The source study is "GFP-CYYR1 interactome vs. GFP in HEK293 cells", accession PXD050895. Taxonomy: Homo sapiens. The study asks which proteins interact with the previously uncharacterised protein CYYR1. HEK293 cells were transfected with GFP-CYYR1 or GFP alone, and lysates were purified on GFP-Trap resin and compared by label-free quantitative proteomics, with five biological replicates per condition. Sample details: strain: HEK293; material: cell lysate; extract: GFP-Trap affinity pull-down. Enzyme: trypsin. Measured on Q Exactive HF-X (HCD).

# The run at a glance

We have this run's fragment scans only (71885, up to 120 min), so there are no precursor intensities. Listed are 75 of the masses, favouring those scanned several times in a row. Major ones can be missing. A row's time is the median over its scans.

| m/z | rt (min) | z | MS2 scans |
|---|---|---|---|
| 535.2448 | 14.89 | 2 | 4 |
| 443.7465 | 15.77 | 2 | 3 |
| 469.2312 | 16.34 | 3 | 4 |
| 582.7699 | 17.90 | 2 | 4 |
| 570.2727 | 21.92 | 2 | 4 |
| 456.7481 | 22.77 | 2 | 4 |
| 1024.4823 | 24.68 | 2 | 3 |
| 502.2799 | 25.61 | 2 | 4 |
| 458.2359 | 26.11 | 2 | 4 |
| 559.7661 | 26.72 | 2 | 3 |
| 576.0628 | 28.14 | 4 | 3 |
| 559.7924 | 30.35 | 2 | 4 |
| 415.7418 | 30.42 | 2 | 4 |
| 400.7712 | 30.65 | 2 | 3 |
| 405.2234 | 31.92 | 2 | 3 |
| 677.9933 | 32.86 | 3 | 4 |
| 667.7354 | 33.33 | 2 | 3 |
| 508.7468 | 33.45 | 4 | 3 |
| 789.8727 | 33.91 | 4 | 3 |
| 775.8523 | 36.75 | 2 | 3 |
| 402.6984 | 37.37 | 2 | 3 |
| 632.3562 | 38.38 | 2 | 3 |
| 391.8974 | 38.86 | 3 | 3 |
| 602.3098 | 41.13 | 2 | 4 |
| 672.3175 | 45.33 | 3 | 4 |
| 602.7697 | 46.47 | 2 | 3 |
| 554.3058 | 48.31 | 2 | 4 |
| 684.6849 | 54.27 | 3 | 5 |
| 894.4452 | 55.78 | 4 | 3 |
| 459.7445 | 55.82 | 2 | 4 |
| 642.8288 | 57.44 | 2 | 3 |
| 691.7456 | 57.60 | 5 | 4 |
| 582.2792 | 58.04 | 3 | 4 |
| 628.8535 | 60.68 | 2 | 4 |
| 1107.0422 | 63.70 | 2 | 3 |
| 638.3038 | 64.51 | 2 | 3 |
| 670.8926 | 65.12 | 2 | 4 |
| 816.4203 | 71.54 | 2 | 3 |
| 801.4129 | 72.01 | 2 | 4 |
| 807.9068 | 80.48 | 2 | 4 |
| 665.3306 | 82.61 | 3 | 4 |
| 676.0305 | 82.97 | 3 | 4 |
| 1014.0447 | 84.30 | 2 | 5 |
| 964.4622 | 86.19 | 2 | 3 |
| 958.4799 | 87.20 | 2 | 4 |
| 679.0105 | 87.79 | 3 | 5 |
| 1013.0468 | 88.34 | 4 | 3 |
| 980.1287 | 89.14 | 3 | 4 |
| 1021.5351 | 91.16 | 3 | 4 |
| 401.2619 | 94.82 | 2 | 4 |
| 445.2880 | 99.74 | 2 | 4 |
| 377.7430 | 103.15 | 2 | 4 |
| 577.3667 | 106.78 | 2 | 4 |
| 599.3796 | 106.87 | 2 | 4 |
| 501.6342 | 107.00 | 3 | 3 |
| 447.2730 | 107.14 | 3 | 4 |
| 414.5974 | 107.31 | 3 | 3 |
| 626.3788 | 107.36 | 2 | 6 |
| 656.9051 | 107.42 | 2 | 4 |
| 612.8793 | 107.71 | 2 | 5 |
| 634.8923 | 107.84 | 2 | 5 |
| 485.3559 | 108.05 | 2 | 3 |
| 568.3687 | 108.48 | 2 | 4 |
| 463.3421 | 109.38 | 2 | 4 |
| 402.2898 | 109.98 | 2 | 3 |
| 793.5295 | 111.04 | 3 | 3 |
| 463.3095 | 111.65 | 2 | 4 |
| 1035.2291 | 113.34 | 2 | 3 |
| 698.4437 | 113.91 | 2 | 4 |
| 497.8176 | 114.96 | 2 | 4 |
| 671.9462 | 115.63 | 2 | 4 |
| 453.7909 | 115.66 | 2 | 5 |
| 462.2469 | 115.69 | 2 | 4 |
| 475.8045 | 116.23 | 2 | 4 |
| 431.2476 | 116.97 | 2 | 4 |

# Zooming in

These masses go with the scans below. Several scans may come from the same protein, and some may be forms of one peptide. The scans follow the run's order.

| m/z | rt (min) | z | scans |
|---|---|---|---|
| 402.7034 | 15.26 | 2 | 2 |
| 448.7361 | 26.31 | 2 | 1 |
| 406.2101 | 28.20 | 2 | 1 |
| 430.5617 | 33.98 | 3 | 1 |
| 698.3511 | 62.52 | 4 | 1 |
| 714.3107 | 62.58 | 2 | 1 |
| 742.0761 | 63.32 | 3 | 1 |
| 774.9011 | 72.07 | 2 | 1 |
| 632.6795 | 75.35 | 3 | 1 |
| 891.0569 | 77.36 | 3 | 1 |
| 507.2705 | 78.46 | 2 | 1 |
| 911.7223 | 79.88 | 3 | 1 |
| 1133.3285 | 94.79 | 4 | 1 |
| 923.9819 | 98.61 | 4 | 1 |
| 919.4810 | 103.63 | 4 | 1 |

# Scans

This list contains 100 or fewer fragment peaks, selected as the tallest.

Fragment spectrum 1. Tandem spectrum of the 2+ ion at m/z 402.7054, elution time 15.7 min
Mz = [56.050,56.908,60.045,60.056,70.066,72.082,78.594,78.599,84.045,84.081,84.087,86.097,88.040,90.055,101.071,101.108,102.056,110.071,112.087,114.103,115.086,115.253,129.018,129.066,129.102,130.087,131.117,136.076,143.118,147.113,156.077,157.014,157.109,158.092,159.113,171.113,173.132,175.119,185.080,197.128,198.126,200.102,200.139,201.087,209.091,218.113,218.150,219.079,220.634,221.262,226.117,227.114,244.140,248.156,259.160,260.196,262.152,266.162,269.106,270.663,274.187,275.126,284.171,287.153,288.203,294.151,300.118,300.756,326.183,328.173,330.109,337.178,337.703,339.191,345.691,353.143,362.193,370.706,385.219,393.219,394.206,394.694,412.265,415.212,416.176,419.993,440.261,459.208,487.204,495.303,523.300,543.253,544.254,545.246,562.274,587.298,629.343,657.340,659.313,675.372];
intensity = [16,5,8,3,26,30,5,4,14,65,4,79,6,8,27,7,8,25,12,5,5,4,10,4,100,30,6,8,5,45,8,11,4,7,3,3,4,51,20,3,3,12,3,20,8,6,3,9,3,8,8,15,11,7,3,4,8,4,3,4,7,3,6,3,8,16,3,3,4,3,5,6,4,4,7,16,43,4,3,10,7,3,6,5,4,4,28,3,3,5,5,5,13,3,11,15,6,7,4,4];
Top candidate: SRPVM[Oxidation]QA
Reliability: 90%
Lower-ranked matches: none
Identified fragments: 60.045 a(1), 70.066 imm. P, 72.082 imm. V, 84.045 imm. Q-17, 90.055 y(1), 101.071 imm. Q, 112.087 imm. R-17, 200.102 y(2)-18, 201.087 y(2)-17, 218.113 y(2), 220.634 b(4)^2+, 227.114 b(2)-17, 244.140 b(2), 294.151 b(5)^2+, 370.706 p-64^2+, 412.265 a(4), 440.261 b(4), 523.300 b(5)-64, 587.298 b(5)

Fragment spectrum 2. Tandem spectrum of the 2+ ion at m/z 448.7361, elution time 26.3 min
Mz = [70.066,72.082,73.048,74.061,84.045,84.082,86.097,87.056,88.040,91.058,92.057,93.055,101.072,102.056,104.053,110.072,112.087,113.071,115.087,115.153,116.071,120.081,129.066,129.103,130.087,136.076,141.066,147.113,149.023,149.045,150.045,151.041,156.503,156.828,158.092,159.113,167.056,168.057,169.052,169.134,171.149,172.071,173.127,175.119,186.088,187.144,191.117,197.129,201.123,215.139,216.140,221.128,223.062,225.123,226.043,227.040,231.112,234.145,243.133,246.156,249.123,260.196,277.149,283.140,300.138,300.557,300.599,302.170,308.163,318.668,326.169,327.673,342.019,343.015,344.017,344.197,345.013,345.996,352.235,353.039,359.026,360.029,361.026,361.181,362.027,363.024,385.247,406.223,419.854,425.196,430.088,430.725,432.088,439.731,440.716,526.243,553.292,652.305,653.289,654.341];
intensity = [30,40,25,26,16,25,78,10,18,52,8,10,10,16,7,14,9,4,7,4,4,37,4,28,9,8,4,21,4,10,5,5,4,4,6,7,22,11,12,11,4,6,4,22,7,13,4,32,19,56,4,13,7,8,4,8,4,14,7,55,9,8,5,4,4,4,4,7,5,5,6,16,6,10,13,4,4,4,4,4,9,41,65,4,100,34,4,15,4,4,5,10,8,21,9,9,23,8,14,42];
Top candidate: ELTFCRK
Reliability: 80%
Lower-ranked matches: none
Identified fragments: 74.061 imm. T, 84.045 imm. E-18, 84.082 imm. K-17, 86.097 imm. L/I, 102.056 a(1), 112.087 imm. R-17, 120.081 imm. F, 129.103 y(1)-18, 130.087 y(1)-17, 147.113 y(1), 215.139 a(2), 225.123 b(2)-18, 243.133 b(2), 277.149 y(4)^2+, 318.668 y(5)-18^2+, 326.169 b(3)-18, 327.673 y(5)^2+, 406.223 y(3), 439.731 p-18^2+, 553.292 y(4), 654.341 y(5)

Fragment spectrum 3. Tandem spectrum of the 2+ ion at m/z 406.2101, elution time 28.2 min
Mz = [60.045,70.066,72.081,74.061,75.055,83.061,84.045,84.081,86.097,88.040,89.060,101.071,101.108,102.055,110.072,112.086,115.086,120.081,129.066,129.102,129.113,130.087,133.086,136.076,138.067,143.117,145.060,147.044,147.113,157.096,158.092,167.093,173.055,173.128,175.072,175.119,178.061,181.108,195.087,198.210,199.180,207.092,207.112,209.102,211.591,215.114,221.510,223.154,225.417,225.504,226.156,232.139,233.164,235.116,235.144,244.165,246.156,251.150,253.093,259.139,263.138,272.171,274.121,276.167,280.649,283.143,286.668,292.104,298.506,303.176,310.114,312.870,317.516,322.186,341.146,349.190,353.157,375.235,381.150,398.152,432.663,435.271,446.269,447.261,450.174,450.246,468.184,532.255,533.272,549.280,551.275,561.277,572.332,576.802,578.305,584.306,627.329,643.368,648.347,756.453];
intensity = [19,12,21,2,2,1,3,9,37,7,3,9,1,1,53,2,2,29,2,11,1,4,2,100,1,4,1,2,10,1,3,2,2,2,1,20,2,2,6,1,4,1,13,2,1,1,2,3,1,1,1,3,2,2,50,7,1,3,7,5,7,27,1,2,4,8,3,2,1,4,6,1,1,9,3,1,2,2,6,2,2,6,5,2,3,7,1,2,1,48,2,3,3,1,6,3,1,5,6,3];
Top candidate: YVCAVTR
Reliability: 99%
Lower-ranked matches: none
Identified fragments: 72.081 imm. V, 74.061 imm. T, 112.086 imm. R-17, 129.113 imm. R, 136.076 imm. Y, 158.092 y(1)-17, 175.119 y(1), 235.144 a(2), 259.139 y(2)-17, 263.138 b(2), 274.121 int(VCA), 276.167 y(2), 375.235 y(3), 446.269 y(4), 532.255 y(5)-17, 549.280 y(5), 648.347 y(6)
Likely interfering peptide: HDGASSDGHLAHIFR, charge 4, m/z 405.70; its peaks: 253.093 b(2), 310.114 b(3), 322.186 y(2), 381.150 b(4), 435.271 y(3), 468.184 b(5), 572.332 y(4), 643.368 y(5), 756.453 y(6)

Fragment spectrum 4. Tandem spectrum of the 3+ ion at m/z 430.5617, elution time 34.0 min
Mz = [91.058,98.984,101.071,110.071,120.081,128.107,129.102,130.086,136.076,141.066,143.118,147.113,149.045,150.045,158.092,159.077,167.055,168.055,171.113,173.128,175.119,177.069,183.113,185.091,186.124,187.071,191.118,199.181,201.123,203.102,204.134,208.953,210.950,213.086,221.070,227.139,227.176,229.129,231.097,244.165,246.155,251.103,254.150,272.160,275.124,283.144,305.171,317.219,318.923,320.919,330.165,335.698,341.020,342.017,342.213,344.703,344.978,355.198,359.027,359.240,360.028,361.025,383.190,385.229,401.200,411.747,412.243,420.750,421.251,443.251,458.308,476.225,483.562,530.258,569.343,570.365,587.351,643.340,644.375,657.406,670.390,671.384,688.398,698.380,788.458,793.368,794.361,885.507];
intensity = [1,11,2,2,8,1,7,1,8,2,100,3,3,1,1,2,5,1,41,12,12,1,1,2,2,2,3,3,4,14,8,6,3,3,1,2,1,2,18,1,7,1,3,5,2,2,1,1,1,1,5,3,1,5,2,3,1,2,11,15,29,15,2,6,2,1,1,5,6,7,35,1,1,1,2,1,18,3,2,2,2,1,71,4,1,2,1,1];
Top candidate: TVTCPMSGKPLR
Reliability: 90%
Lower-ranked matches: none
Identified fragments: 158.092 y(1)-17, 173.128 a(2), 175.119 y(1), 183.113 b(2)-18, 201.123 b(2), 443.251 y(8)^2+, 570.365 y(5), 657.406 y(6), 788.458 y(7), 885.507 y(8)

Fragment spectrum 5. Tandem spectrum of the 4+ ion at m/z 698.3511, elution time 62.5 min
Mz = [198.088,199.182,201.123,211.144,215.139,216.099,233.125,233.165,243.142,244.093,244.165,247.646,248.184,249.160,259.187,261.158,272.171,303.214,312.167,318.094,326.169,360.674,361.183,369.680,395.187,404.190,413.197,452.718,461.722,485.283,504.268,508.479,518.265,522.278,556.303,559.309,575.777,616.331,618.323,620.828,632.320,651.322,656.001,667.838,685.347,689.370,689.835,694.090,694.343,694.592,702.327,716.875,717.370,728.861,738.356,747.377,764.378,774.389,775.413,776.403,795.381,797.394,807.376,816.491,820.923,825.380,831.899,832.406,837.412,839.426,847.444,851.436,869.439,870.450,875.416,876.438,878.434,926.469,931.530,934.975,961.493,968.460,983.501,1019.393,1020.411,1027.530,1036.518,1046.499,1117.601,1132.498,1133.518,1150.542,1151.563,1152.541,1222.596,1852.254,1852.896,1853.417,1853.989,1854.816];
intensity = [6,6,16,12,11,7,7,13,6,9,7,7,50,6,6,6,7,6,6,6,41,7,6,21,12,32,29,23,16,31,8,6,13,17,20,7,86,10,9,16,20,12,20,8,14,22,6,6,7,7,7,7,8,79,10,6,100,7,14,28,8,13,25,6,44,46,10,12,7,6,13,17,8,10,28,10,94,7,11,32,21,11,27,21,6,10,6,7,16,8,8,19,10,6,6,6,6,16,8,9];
Top candidate: DRIHESSPLDLASEEPERLPCLQR
Reliability: 99%
Lower-ranked matches: none
Identified fragments: 211.144 int(PL), 326.169 b(5)^2+, 360.674 b(6)-18^2+, 369.680 b(6)^2+, 404.190 b(7)-18^2+, 413.197 b(7)^2+, 452.718 b(8)-18^2+, 461.722 b(8)^2+, 504.268 b(4)-18, 518.265 b(9)^2+, 522.278 b(4), 556.303 y(9)^2+, 575.777 b(10)^2+, 616.331 y(5), 620.828 y(10)^2+, 632.320 b(11)^2+, 651.322 b(5), 656.001 y(17)^3+, 667.838 b(12)^2+, 685.347 y(11)^2+, 694.090 p-17^4+, 694.343 p-17^4+ iso1, 694.592 p-17^4+ iso2, 728.861 y(12)^2+, 738.356 b(6), 764.378 y(13)^2+, 797.394 a(7), 807.376 b(7)-18, 820.923 y(14)^2+, 825.380 b(7), 869.439 y(15)-18^2+, 878.434 y(15)^2+, 926.469 y(16)-17^2+, 934.975 y(16)^2+, 983.501 y(17)^2+, 1133.518 b(10)-17, 1150.542 b(10)

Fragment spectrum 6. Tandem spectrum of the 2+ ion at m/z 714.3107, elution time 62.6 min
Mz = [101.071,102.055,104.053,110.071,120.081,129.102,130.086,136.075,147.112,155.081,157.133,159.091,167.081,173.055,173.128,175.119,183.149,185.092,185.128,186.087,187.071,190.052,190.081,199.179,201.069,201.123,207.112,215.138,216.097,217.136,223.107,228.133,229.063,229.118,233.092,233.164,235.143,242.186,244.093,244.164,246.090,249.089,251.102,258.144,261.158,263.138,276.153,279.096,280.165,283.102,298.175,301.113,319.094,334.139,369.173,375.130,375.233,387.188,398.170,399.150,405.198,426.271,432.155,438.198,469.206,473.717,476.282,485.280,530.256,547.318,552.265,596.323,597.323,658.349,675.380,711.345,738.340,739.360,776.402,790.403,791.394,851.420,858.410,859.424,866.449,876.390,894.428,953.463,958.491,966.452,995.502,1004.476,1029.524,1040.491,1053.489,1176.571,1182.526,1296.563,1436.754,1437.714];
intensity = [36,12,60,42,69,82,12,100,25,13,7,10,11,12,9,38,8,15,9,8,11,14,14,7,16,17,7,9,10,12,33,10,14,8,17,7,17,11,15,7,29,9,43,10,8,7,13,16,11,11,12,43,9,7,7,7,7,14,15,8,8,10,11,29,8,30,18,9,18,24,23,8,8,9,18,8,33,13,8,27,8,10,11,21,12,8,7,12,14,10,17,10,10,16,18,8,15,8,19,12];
Top candidate: MNESDIWFEEK
Reliability: 99%
Lower-ranked matches: none
Identified fragments: 102.055 imm. E, 104.053 imm. M, 120.081 imm. F, 129.102 y(1)-18, 130.086 y(1)-17, 147.112 y(1), 159.091 imm. W, 229.063 b(2)-17, 246.090 b(2), 258.144 y(2)-18, 276.153 y(2), 375.130 b(3), 387.188 y(3)-18, 405.198 y(3), 552.265 y(4), 738.340 y(5), 851.420 y(6), 966.452 y(7), 1053.489 y(8), 1182.526 y(9), 1296.563 y(10)
Likely interfering peptide: YDPSLKPLSVSYDQATSLR, charge 3, m/z 714.03; its peaks: 175.119 y(1), 279.096 b(2), 375.233 y(3), 476.282 y(4), 547.318 y(5), 675.380 y(6), 790.403 y(7), 953.463 y(8), 1040.491 y(9)

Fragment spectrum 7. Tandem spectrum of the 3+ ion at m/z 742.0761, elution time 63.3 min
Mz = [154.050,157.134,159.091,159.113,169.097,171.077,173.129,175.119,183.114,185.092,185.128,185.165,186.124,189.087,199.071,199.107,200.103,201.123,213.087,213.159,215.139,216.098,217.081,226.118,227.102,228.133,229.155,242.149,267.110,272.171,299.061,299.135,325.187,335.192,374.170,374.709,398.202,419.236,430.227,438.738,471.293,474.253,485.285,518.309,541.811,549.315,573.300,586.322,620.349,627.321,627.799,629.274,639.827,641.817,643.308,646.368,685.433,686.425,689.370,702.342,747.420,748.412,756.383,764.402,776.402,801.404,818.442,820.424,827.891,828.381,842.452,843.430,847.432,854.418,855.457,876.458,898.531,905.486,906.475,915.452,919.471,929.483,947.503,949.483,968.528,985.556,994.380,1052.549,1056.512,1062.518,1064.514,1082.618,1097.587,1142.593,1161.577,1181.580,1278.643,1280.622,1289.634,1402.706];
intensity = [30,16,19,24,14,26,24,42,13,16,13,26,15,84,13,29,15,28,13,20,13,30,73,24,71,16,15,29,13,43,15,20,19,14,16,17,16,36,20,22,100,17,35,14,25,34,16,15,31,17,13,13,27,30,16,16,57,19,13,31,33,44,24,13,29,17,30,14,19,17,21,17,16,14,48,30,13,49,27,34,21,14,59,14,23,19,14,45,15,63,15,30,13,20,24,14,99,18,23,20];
Top candidate: IKDNGDLVLSSPSNVTLPQVK
Reliability: 90%
Lower-ranked matches: none
Identified fragments: 229.155 y(2)-17, 471.293 y(4), 541.811 y(10)^2+, 643.308 b(6), 685.433 y(6), 756.383 b(7), 855.457 b(8), 898.531 y(8), 968.528 b(9), 985.556 y(9), 1082.618 y(10), 1142.593 b(11)

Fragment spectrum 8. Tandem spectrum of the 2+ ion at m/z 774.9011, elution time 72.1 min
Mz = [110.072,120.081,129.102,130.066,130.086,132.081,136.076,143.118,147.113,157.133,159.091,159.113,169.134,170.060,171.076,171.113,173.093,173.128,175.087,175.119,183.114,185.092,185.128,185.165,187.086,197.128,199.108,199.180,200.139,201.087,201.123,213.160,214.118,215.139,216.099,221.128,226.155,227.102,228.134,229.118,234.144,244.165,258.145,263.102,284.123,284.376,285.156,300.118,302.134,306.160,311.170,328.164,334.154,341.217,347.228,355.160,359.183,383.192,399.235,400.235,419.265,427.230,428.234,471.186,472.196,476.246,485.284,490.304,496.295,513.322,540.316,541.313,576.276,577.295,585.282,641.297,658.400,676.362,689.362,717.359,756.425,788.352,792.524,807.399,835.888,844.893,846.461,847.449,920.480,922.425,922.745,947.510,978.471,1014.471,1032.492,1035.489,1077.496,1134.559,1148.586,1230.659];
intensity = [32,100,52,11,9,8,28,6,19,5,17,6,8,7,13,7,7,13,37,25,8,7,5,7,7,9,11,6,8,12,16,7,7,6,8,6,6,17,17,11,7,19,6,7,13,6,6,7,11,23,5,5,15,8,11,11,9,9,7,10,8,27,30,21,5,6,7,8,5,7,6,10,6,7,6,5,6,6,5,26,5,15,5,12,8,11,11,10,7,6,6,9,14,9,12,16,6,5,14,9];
Top candidate: AETVLDLMVTNSQK
Reliability: 90%
Lower-ranked matches: none
Identified fragments: 129.102 y(1)-18, 130.086 y(1)-17, 147.113 y(1), 173.093 a(2), 201.087 b(2), 258.145 y(2)-17, 284.123 b(3)-18, 302.134 b(3), 383.192 b(4)-18, 476.246 y(4), 577.295 y(5), 676.362 y(6), 807.399 y(7), 920.480 y(8), 1148.586 y(10), 1230.659 y(11)-17

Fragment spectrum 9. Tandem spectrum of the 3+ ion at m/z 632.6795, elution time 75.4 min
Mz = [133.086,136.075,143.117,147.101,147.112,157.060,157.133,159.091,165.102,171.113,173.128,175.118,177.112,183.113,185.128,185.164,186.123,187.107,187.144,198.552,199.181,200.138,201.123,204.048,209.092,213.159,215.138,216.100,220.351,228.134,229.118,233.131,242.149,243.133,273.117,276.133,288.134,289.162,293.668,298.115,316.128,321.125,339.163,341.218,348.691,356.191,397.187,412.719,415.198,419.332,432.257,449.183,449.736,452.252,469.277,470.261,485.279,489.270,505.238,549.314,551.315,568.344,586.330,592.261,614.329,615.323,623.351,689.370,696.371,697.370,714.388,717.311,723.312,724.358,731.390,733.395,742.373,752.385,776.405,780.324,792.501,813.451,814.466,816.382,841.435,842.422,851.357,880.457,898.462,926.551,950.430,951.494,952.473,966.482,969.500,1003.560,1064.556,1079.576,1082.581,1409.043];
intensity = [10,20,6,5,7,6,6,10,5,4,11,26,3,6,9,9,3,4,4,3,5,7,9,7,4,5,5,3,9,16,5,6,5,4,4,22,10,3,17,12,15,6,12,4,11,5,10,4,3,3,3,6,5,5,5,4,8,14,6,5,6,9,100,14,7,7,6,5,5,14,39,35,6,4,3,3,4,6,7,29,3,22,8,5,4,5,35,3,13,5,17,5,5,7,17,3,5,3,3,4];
Top candidate: no confident match

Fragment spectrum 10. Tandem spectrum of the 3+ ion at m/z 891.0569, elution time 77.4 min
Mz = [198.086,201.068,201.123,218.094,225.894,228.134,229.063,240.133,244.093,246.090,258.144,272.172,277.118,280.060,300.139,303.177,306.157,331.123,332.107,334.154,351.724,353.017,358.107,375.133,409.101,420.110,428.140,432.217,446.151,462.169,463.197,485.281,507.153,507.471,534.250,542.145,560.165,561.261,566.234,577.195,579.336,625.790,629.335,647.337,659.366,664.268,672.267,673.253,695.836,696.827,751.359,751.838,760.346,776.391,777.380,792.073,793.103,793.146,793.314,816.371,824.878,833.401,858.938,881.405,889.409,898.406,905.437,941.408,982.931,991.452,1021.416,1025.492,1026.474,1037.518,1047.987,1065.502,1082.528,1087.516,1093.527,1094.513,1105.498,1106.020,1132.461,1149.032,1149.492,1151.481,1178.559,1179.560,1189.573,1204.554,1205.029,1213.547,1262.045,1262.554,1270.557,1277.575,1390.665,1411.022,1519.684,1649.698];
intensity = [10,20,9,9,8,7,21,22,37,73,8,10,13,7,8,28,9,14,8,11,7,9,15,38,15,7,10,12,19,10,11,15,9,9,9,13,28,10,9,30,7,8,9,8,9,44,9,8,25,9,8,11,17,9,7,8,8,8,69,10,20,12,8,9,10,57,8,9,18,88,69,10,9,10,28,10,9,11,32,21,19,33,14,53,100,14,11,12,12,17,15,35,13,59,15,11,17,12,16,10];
Relative to scan 6, the neutral mass is about 1243.54 Da heavier. Recurring here: that scan's b(2) and b(3). Moved by the same mass: scan 6's y(1) to 1390.665 (y(11) here), y(2) to 1519.684 (y(12) here).
Top candidate: MNESDIWFEEKLQEVECEEQR
Reliability: 99%
Lower-ranked matches: none
Identified fragments: 218.094 a(2), 229.063 b(2)-17, 240.133 int(EK-18), 244.093 int(NE), 246.090 b(2), 258.144 int(EK), 277.118 int(FE), 303.177 y(2), 306.157 int(WF-28), 331.123 int(NES), 332.107 int(ESD), 334.154 int(WF), 358.107 b(3)-17, 375.133 b(3), 432.217 y(3), 446.151 int(NESD), 462.169 b(4), 463.197 int(WFE), 534.250 int(FEEK), 560.165 b(5)-17, 561.261 y(4), 566.234 y(9)-18^2+, 577.195 b(5), 664.268 y(5), 672.267 b(6)-18, 673.253 b(6)-17, 695.836 y(11)^2+, 751.359 y(12)-18^2+, 751.838 y(12)-17^2+, 760.346 y(12)^2+, 793.314 y(6), 816.371 y(13)-17^2+, 824.878 y(13)^2+, 881.405 b(14)-18^2+, 889.409 y(14)-18^2+, 898.406 y(14)^2+, 982.931 y(15)-17^2+, 991.452 y(15)^2+, 1021.416 y(8), 1047.987 y(16)^2+, 1105.498 y(17)^2+, 1132.461 y(9)-17, 1149.032 y(18)^2+, 1149.492 y(9), 1204.554 y(19)-18^2+, 1205.029 y(19)-17^2+, 1213.547 y(19)^2+, 1262.045 y(20)-17^2+, 1262.554 y(10), 1270.557 y(20)^2+, 1390.665 y(11), 1519.684 y(12)

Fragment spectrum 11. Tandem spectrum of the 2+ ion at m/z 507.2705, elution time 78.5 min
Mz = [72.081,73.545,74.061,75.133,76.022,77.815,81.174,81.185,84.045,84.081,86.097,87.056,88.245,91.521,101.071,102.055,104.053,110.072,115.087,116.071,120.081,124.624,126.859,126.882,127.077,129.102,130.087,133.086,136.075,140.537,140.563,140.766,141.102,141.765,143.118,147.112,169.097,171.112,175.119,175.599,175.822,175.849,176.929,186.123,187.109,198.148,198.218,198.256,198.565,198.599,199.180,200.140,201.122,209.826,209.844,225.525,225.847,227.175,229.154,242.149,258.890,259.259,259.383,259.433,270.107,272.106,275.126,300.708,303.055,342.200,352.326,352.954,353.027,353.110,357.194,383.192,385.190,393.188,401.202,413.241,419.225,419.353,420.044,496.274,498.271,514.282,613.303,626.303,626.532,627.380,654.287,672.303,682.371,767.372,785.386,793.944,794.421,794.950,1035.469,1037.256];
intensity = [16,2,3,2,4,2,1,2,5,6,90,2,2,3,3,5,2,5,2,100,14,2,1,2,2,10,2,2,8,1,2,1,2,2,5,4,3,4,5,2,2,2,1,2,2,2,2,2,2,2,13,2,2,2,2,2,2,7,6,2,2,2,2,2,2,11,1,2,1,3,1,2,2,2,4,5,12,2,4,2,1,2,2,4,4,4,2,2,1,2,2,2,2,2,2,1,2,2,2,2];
Top candidate: ILDATPACLP
Reliability: 99%
Lower-ranked matches: none
Identified fragments: 74.061 imm. T, 86.097 imm. L/I, 116.071 y(1), 141.102 int(PA-28), 169.097 int(PA), 199.180 a(2), 227.175 b(2), 229.154 y(2), 272.106 int(PAC), 342.200 b(3), 385.190 y(4)-18, 401.202 int(LDAT), 413.241 b(4), 496.274 b(5)-18, 498.271 p-18^2+, 514.282 b(5), 682.371 b(7), 767.372 b(8)-18, 785.386 b(8)

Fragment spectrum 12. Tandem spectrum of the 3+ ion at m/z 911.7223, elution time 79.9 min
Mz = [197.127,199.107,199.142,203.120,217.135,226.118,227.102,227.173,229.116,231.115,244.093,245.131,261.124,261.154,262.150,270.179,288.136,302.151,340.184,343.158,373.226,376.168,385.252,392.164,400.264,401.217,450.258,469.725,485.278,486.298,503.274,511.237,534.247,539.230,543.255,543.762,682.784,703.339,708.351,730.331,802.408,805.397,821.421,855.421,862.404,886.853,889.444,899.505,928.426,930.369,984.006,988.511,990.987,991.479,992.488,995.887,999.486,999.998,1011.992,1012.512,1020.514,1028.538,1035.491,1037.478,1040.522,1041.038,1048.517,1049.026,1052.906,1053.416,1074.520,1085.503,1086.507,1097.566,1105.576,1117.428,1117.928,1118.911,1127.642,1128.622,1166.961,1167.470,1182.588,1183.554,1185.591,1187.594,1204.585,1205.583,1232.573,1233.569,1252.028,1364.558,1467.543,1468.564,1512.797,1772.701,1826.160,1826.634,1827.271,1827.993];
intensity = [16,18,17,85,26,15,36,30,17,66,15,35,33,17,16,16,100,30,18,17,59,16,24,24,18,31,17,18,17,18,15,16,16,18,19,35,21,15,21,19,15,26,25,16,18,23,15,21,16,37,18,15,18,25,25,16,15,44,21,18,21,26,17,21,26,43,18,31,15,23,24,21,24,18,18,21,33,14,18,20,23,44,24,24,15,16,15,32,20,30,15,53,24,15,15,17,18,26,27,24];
Top candidate: VMGIVENM[Oxidation]SGFT[Dehydrated]CPHCTECTSVFSR
Reliability: 10%
Lower-ranked matches: VMGIVENM[Oxidation]SGFTCPHCT[Dehydrated]ECTSVFSR - 10%; VMGIVENM[Oxidation]S[Dehydrated]GFTCPHCTECTSVFSR - 10%
Identified fragments (best match): 203.120 a(2), 231.115 b(2), 262.150 y(2), 288.136 b(3), 373.226 a(4), 401.217 b(4), 928.426 y(8), 995.887 y(18)^2+, 1052.906 y(19)^2+, 1053.416 y(19)^2+ iso1, 1117.428 y(20)^2+, 1117.928 y(20)^2+ iso1, 1166.961 y(21)^2+, 1167.470 y(21)^2+ iso1, 1252.028 y(23)^2+

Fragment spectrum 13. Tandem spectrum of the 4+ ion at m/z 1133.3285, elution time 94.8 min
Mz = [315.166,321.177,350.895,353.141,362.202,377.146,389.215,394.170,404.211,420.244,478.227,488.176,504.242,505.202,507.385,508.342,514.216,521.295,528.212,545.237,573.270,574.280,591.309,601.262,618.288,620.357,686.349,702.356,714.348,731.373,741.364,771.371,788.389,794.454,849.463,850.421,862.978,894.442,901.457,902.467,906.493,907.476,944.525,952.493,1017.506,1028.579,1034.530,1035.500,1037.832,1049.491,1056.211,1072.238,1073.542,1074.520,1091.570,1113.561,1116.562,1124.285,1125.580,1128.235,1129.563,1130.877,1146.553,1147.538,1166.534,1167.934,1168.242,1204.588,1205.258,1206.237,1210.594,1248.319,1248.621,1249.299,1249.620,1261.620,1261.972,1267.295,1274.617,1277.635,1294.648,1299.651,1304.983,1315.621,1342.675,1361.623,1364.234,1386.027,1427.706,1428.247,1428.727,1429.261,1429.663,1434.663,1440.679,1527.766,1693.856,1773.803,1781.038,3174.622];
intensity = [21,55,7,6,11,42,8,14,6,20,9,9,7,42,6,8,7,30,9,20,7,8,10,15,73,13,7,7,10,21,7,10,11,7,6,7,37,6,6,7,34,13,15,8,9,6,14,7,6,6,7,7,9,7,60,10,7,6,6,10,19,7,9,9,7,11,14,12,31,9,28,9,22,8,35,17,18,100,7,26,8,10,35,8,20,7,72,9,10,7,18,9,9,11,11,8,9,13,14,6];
Top candidate: none found

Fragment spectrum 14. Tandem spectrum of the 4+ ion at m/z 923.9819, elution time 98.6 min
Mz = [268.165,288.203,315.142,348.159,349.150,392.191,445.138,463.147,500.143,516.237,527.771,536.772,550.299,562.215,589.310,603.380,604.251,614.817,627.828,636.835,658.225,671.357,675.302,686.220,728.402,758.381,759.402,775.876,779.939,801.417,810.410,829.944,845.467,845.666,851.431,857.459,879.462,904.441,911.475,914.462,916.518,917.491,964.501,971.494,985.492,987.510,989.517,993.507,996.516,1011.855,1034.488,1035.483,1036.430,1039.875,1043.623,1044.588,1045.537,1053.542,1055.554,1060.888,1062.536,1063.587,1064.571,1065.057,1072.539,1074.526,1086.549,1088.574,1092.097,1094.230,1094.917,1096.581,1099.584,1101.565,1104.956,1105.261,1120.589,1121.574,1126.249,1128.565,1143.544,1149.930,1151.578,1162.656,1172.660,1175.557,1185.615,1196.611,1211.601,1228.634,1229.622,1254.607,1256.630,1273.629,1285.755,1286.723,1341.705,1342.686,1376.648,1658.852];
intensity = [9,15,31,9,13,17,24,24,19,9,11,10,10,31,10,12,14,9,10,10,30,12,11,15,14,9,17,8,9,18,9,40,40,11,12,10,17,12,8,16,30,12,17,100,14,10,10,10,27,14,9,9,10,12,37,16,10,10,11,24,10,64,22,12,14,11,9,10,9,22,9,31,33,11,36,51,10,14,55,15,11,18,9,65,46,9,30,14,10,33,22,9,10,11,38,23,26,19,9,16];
Top candidate: GWAPVFLDREQSISLM[Oxidation]SVGFLLEKPDEAVVWR at M+2
Reliability: 90%
Lower-ranked matches: none
Identified fragments: 268.165 int(APV), 315.142 b(3), 348.159 int(SLM[Oxidation]), 550.299 y(9)^2+, 614.817 y(10)^2+, 671.357 y(11)^2+, 728.402 int(PVFLDR), 759.402 y(6), 829.944 y(14)^2+, 879.462 y(15)^2+, 971.494 y(8), 987.510 y(17)-18^2+, 996.516 y(17)^2+, 1011.855 y(26)^3+, 1045.537 b(19)^2+, 1060.888 y(27)^3+, 1064.571 y(19)-64^2+, 1096.581 y(19)^2+, 1099.584 y(9), 1126.249 y(29)^3+, 1149.930 y(30)^3+, 1196.611 y(21)^2+, 1211.601 y(10)-17, 1228.634 y(10), 1341.705 y(11), 1658.852 y(14)

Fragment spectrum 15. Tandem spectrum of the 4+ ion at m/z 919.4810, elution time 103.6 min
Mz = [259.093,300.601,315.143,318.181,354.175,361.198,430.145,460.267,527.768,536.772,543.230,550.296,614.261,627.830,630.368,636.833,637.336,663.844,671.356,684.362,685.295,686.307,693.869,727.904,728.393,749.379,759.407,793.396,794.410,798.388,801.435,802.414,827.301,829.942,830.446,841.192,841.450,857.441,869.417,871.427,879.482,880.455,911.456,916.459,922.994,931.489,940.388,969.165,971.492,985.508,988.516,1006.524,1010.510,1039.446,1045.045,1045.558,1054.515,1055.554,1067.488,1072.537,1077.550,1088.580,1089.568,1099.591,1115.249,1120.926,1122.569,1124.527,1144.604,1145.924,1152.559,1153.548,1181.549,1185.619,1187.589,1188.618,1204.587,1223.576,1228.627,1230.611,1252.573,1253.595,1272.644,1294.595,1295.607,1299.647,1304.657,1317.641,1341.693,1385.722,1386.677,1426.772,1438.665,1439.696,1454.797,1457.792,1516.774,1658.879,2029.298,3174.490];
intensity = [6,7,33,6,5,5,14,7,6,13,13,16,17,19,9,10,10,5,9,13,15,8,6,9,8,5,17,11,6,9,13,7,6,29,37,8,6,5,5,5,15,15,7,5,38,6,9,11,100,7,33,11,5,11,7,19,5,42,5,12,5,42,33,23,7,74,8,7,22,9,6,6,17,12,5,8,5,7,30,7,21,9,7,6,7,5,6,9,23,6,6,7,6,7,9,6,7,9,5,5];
Top candidate: GWAPVFLDREQSISLMSVGFLLEKPDEAVVWR
Reliability: 99%
Lower-ranked matches: none
Identified fragments: 315.143 b(3), 318.181 int(GFL), 361.198 y(2), 460.267 y(3), 550.296 y(9)^2+, 630.368 y(5), 671.356 y(11)^2+, 727.904 y(12)^2+, 759.407 y(6), 801.435 y(13)^2+, 829.942 y(14)^2+, 830.446 y(14)^2+ iso1, 841.450 b(15)-18^2+, 879.482 y(15)^2+, 922.994 y(16)^2+, 971.492 y(8), 988.516 y(17)^2+, 1006.524 y(26)^3+, 1045.045 y(18)^2+, 1055.554 y(27)^3+, 1072.537 b(29)^3+, 1088.580 y(19)^2+, 1099.591 y(9), 1120.926 y(29)^3+, 1144.604 y(30)^3+, 1188.618 y(21)^2+, 1228.627 y(10), 1299.647 b(11), 1341.693 y(11), 1386.677 b(12), 1454.797 y(12), 1658.879 y(14)

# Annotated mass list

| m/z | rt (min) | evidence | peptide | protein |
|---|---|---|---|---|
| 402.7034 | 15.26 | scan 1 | SRPVM[Oxidation]QA | NOSIP |
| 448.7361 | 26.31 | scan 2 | ELTFCRK (uncertain) | NUBP2, if the peptide is right |
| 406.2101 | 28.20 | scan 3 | YVCAVTR | NOSIP |
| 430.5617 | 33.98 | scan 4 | TVTCPMSGKPLR | NOSIP |
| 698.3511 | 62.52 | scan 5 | DRIHESSPLDLASEEPERLPCLQR | ASB6 |
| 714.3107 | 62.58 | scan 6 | MNESDIWFEEK | SNX1 |
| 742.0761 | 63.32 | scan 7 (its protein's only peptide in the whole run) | IKDNGDLVLSSPSNVTLPQVK | NR3C1 (rests on one peptide) |
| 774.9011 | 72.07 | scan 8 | AETVLDLMVTNSQK | ASB6 |
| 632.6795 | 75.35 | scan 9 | unlabelled | - |
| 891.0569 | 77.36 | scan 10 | MNESDIWFEEKLQEVECEEQR | SNX1 |
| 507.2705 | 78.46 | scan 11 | ILDATPACLP | NUBP2 |
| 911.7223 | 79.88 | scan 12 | VMGIVENM[Oxidation]SGFT[Dehydrated]CPHCTECTSVFSR (only a guess) | NUBP2, if the peptide is right |
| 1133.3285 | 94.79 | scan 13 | unlabelled | - |
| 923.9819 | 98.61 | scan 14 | GWAPVFLDREQSISLM[Oxidation]SVGFLLEKPDEAVVWR at M+2 | NUBP2 |
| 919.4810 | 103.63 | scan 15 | GWAPVFLDREQSISLMSVGFLLEKPDEAVVWR | NUBP2 |

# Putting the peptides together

- Scans 1, 3 and 4: 3 peptides of Nitric oxide synthase-interacting protein (NOSIP, Q9Y314). These scans cover residues 182-193, 221-227 and 295-301 of its 301 residues.
- Scans 5 and 8: 2 peptides of Ankyrin repeat and SOCS box protein 6 (ASB6, Q9NWX5). These scans cover residues 133-156 and 326-339 of its 421 residues.
- Scans 6 and 10: 2 peptides of Sorting nexin-1 (SNX1, Q13596). These scans cover residues 302-322 of its 522 residues.
- Scans 11, 14 and 15: 2 peptides of Cytosolic Fe-S cluster assembly factor NUBP2 (NUBP2, Q9Y5Y2). These scans cover residues 75-106 and 262-271 of its 271 residues. Scans 2 and 12 may belong here too.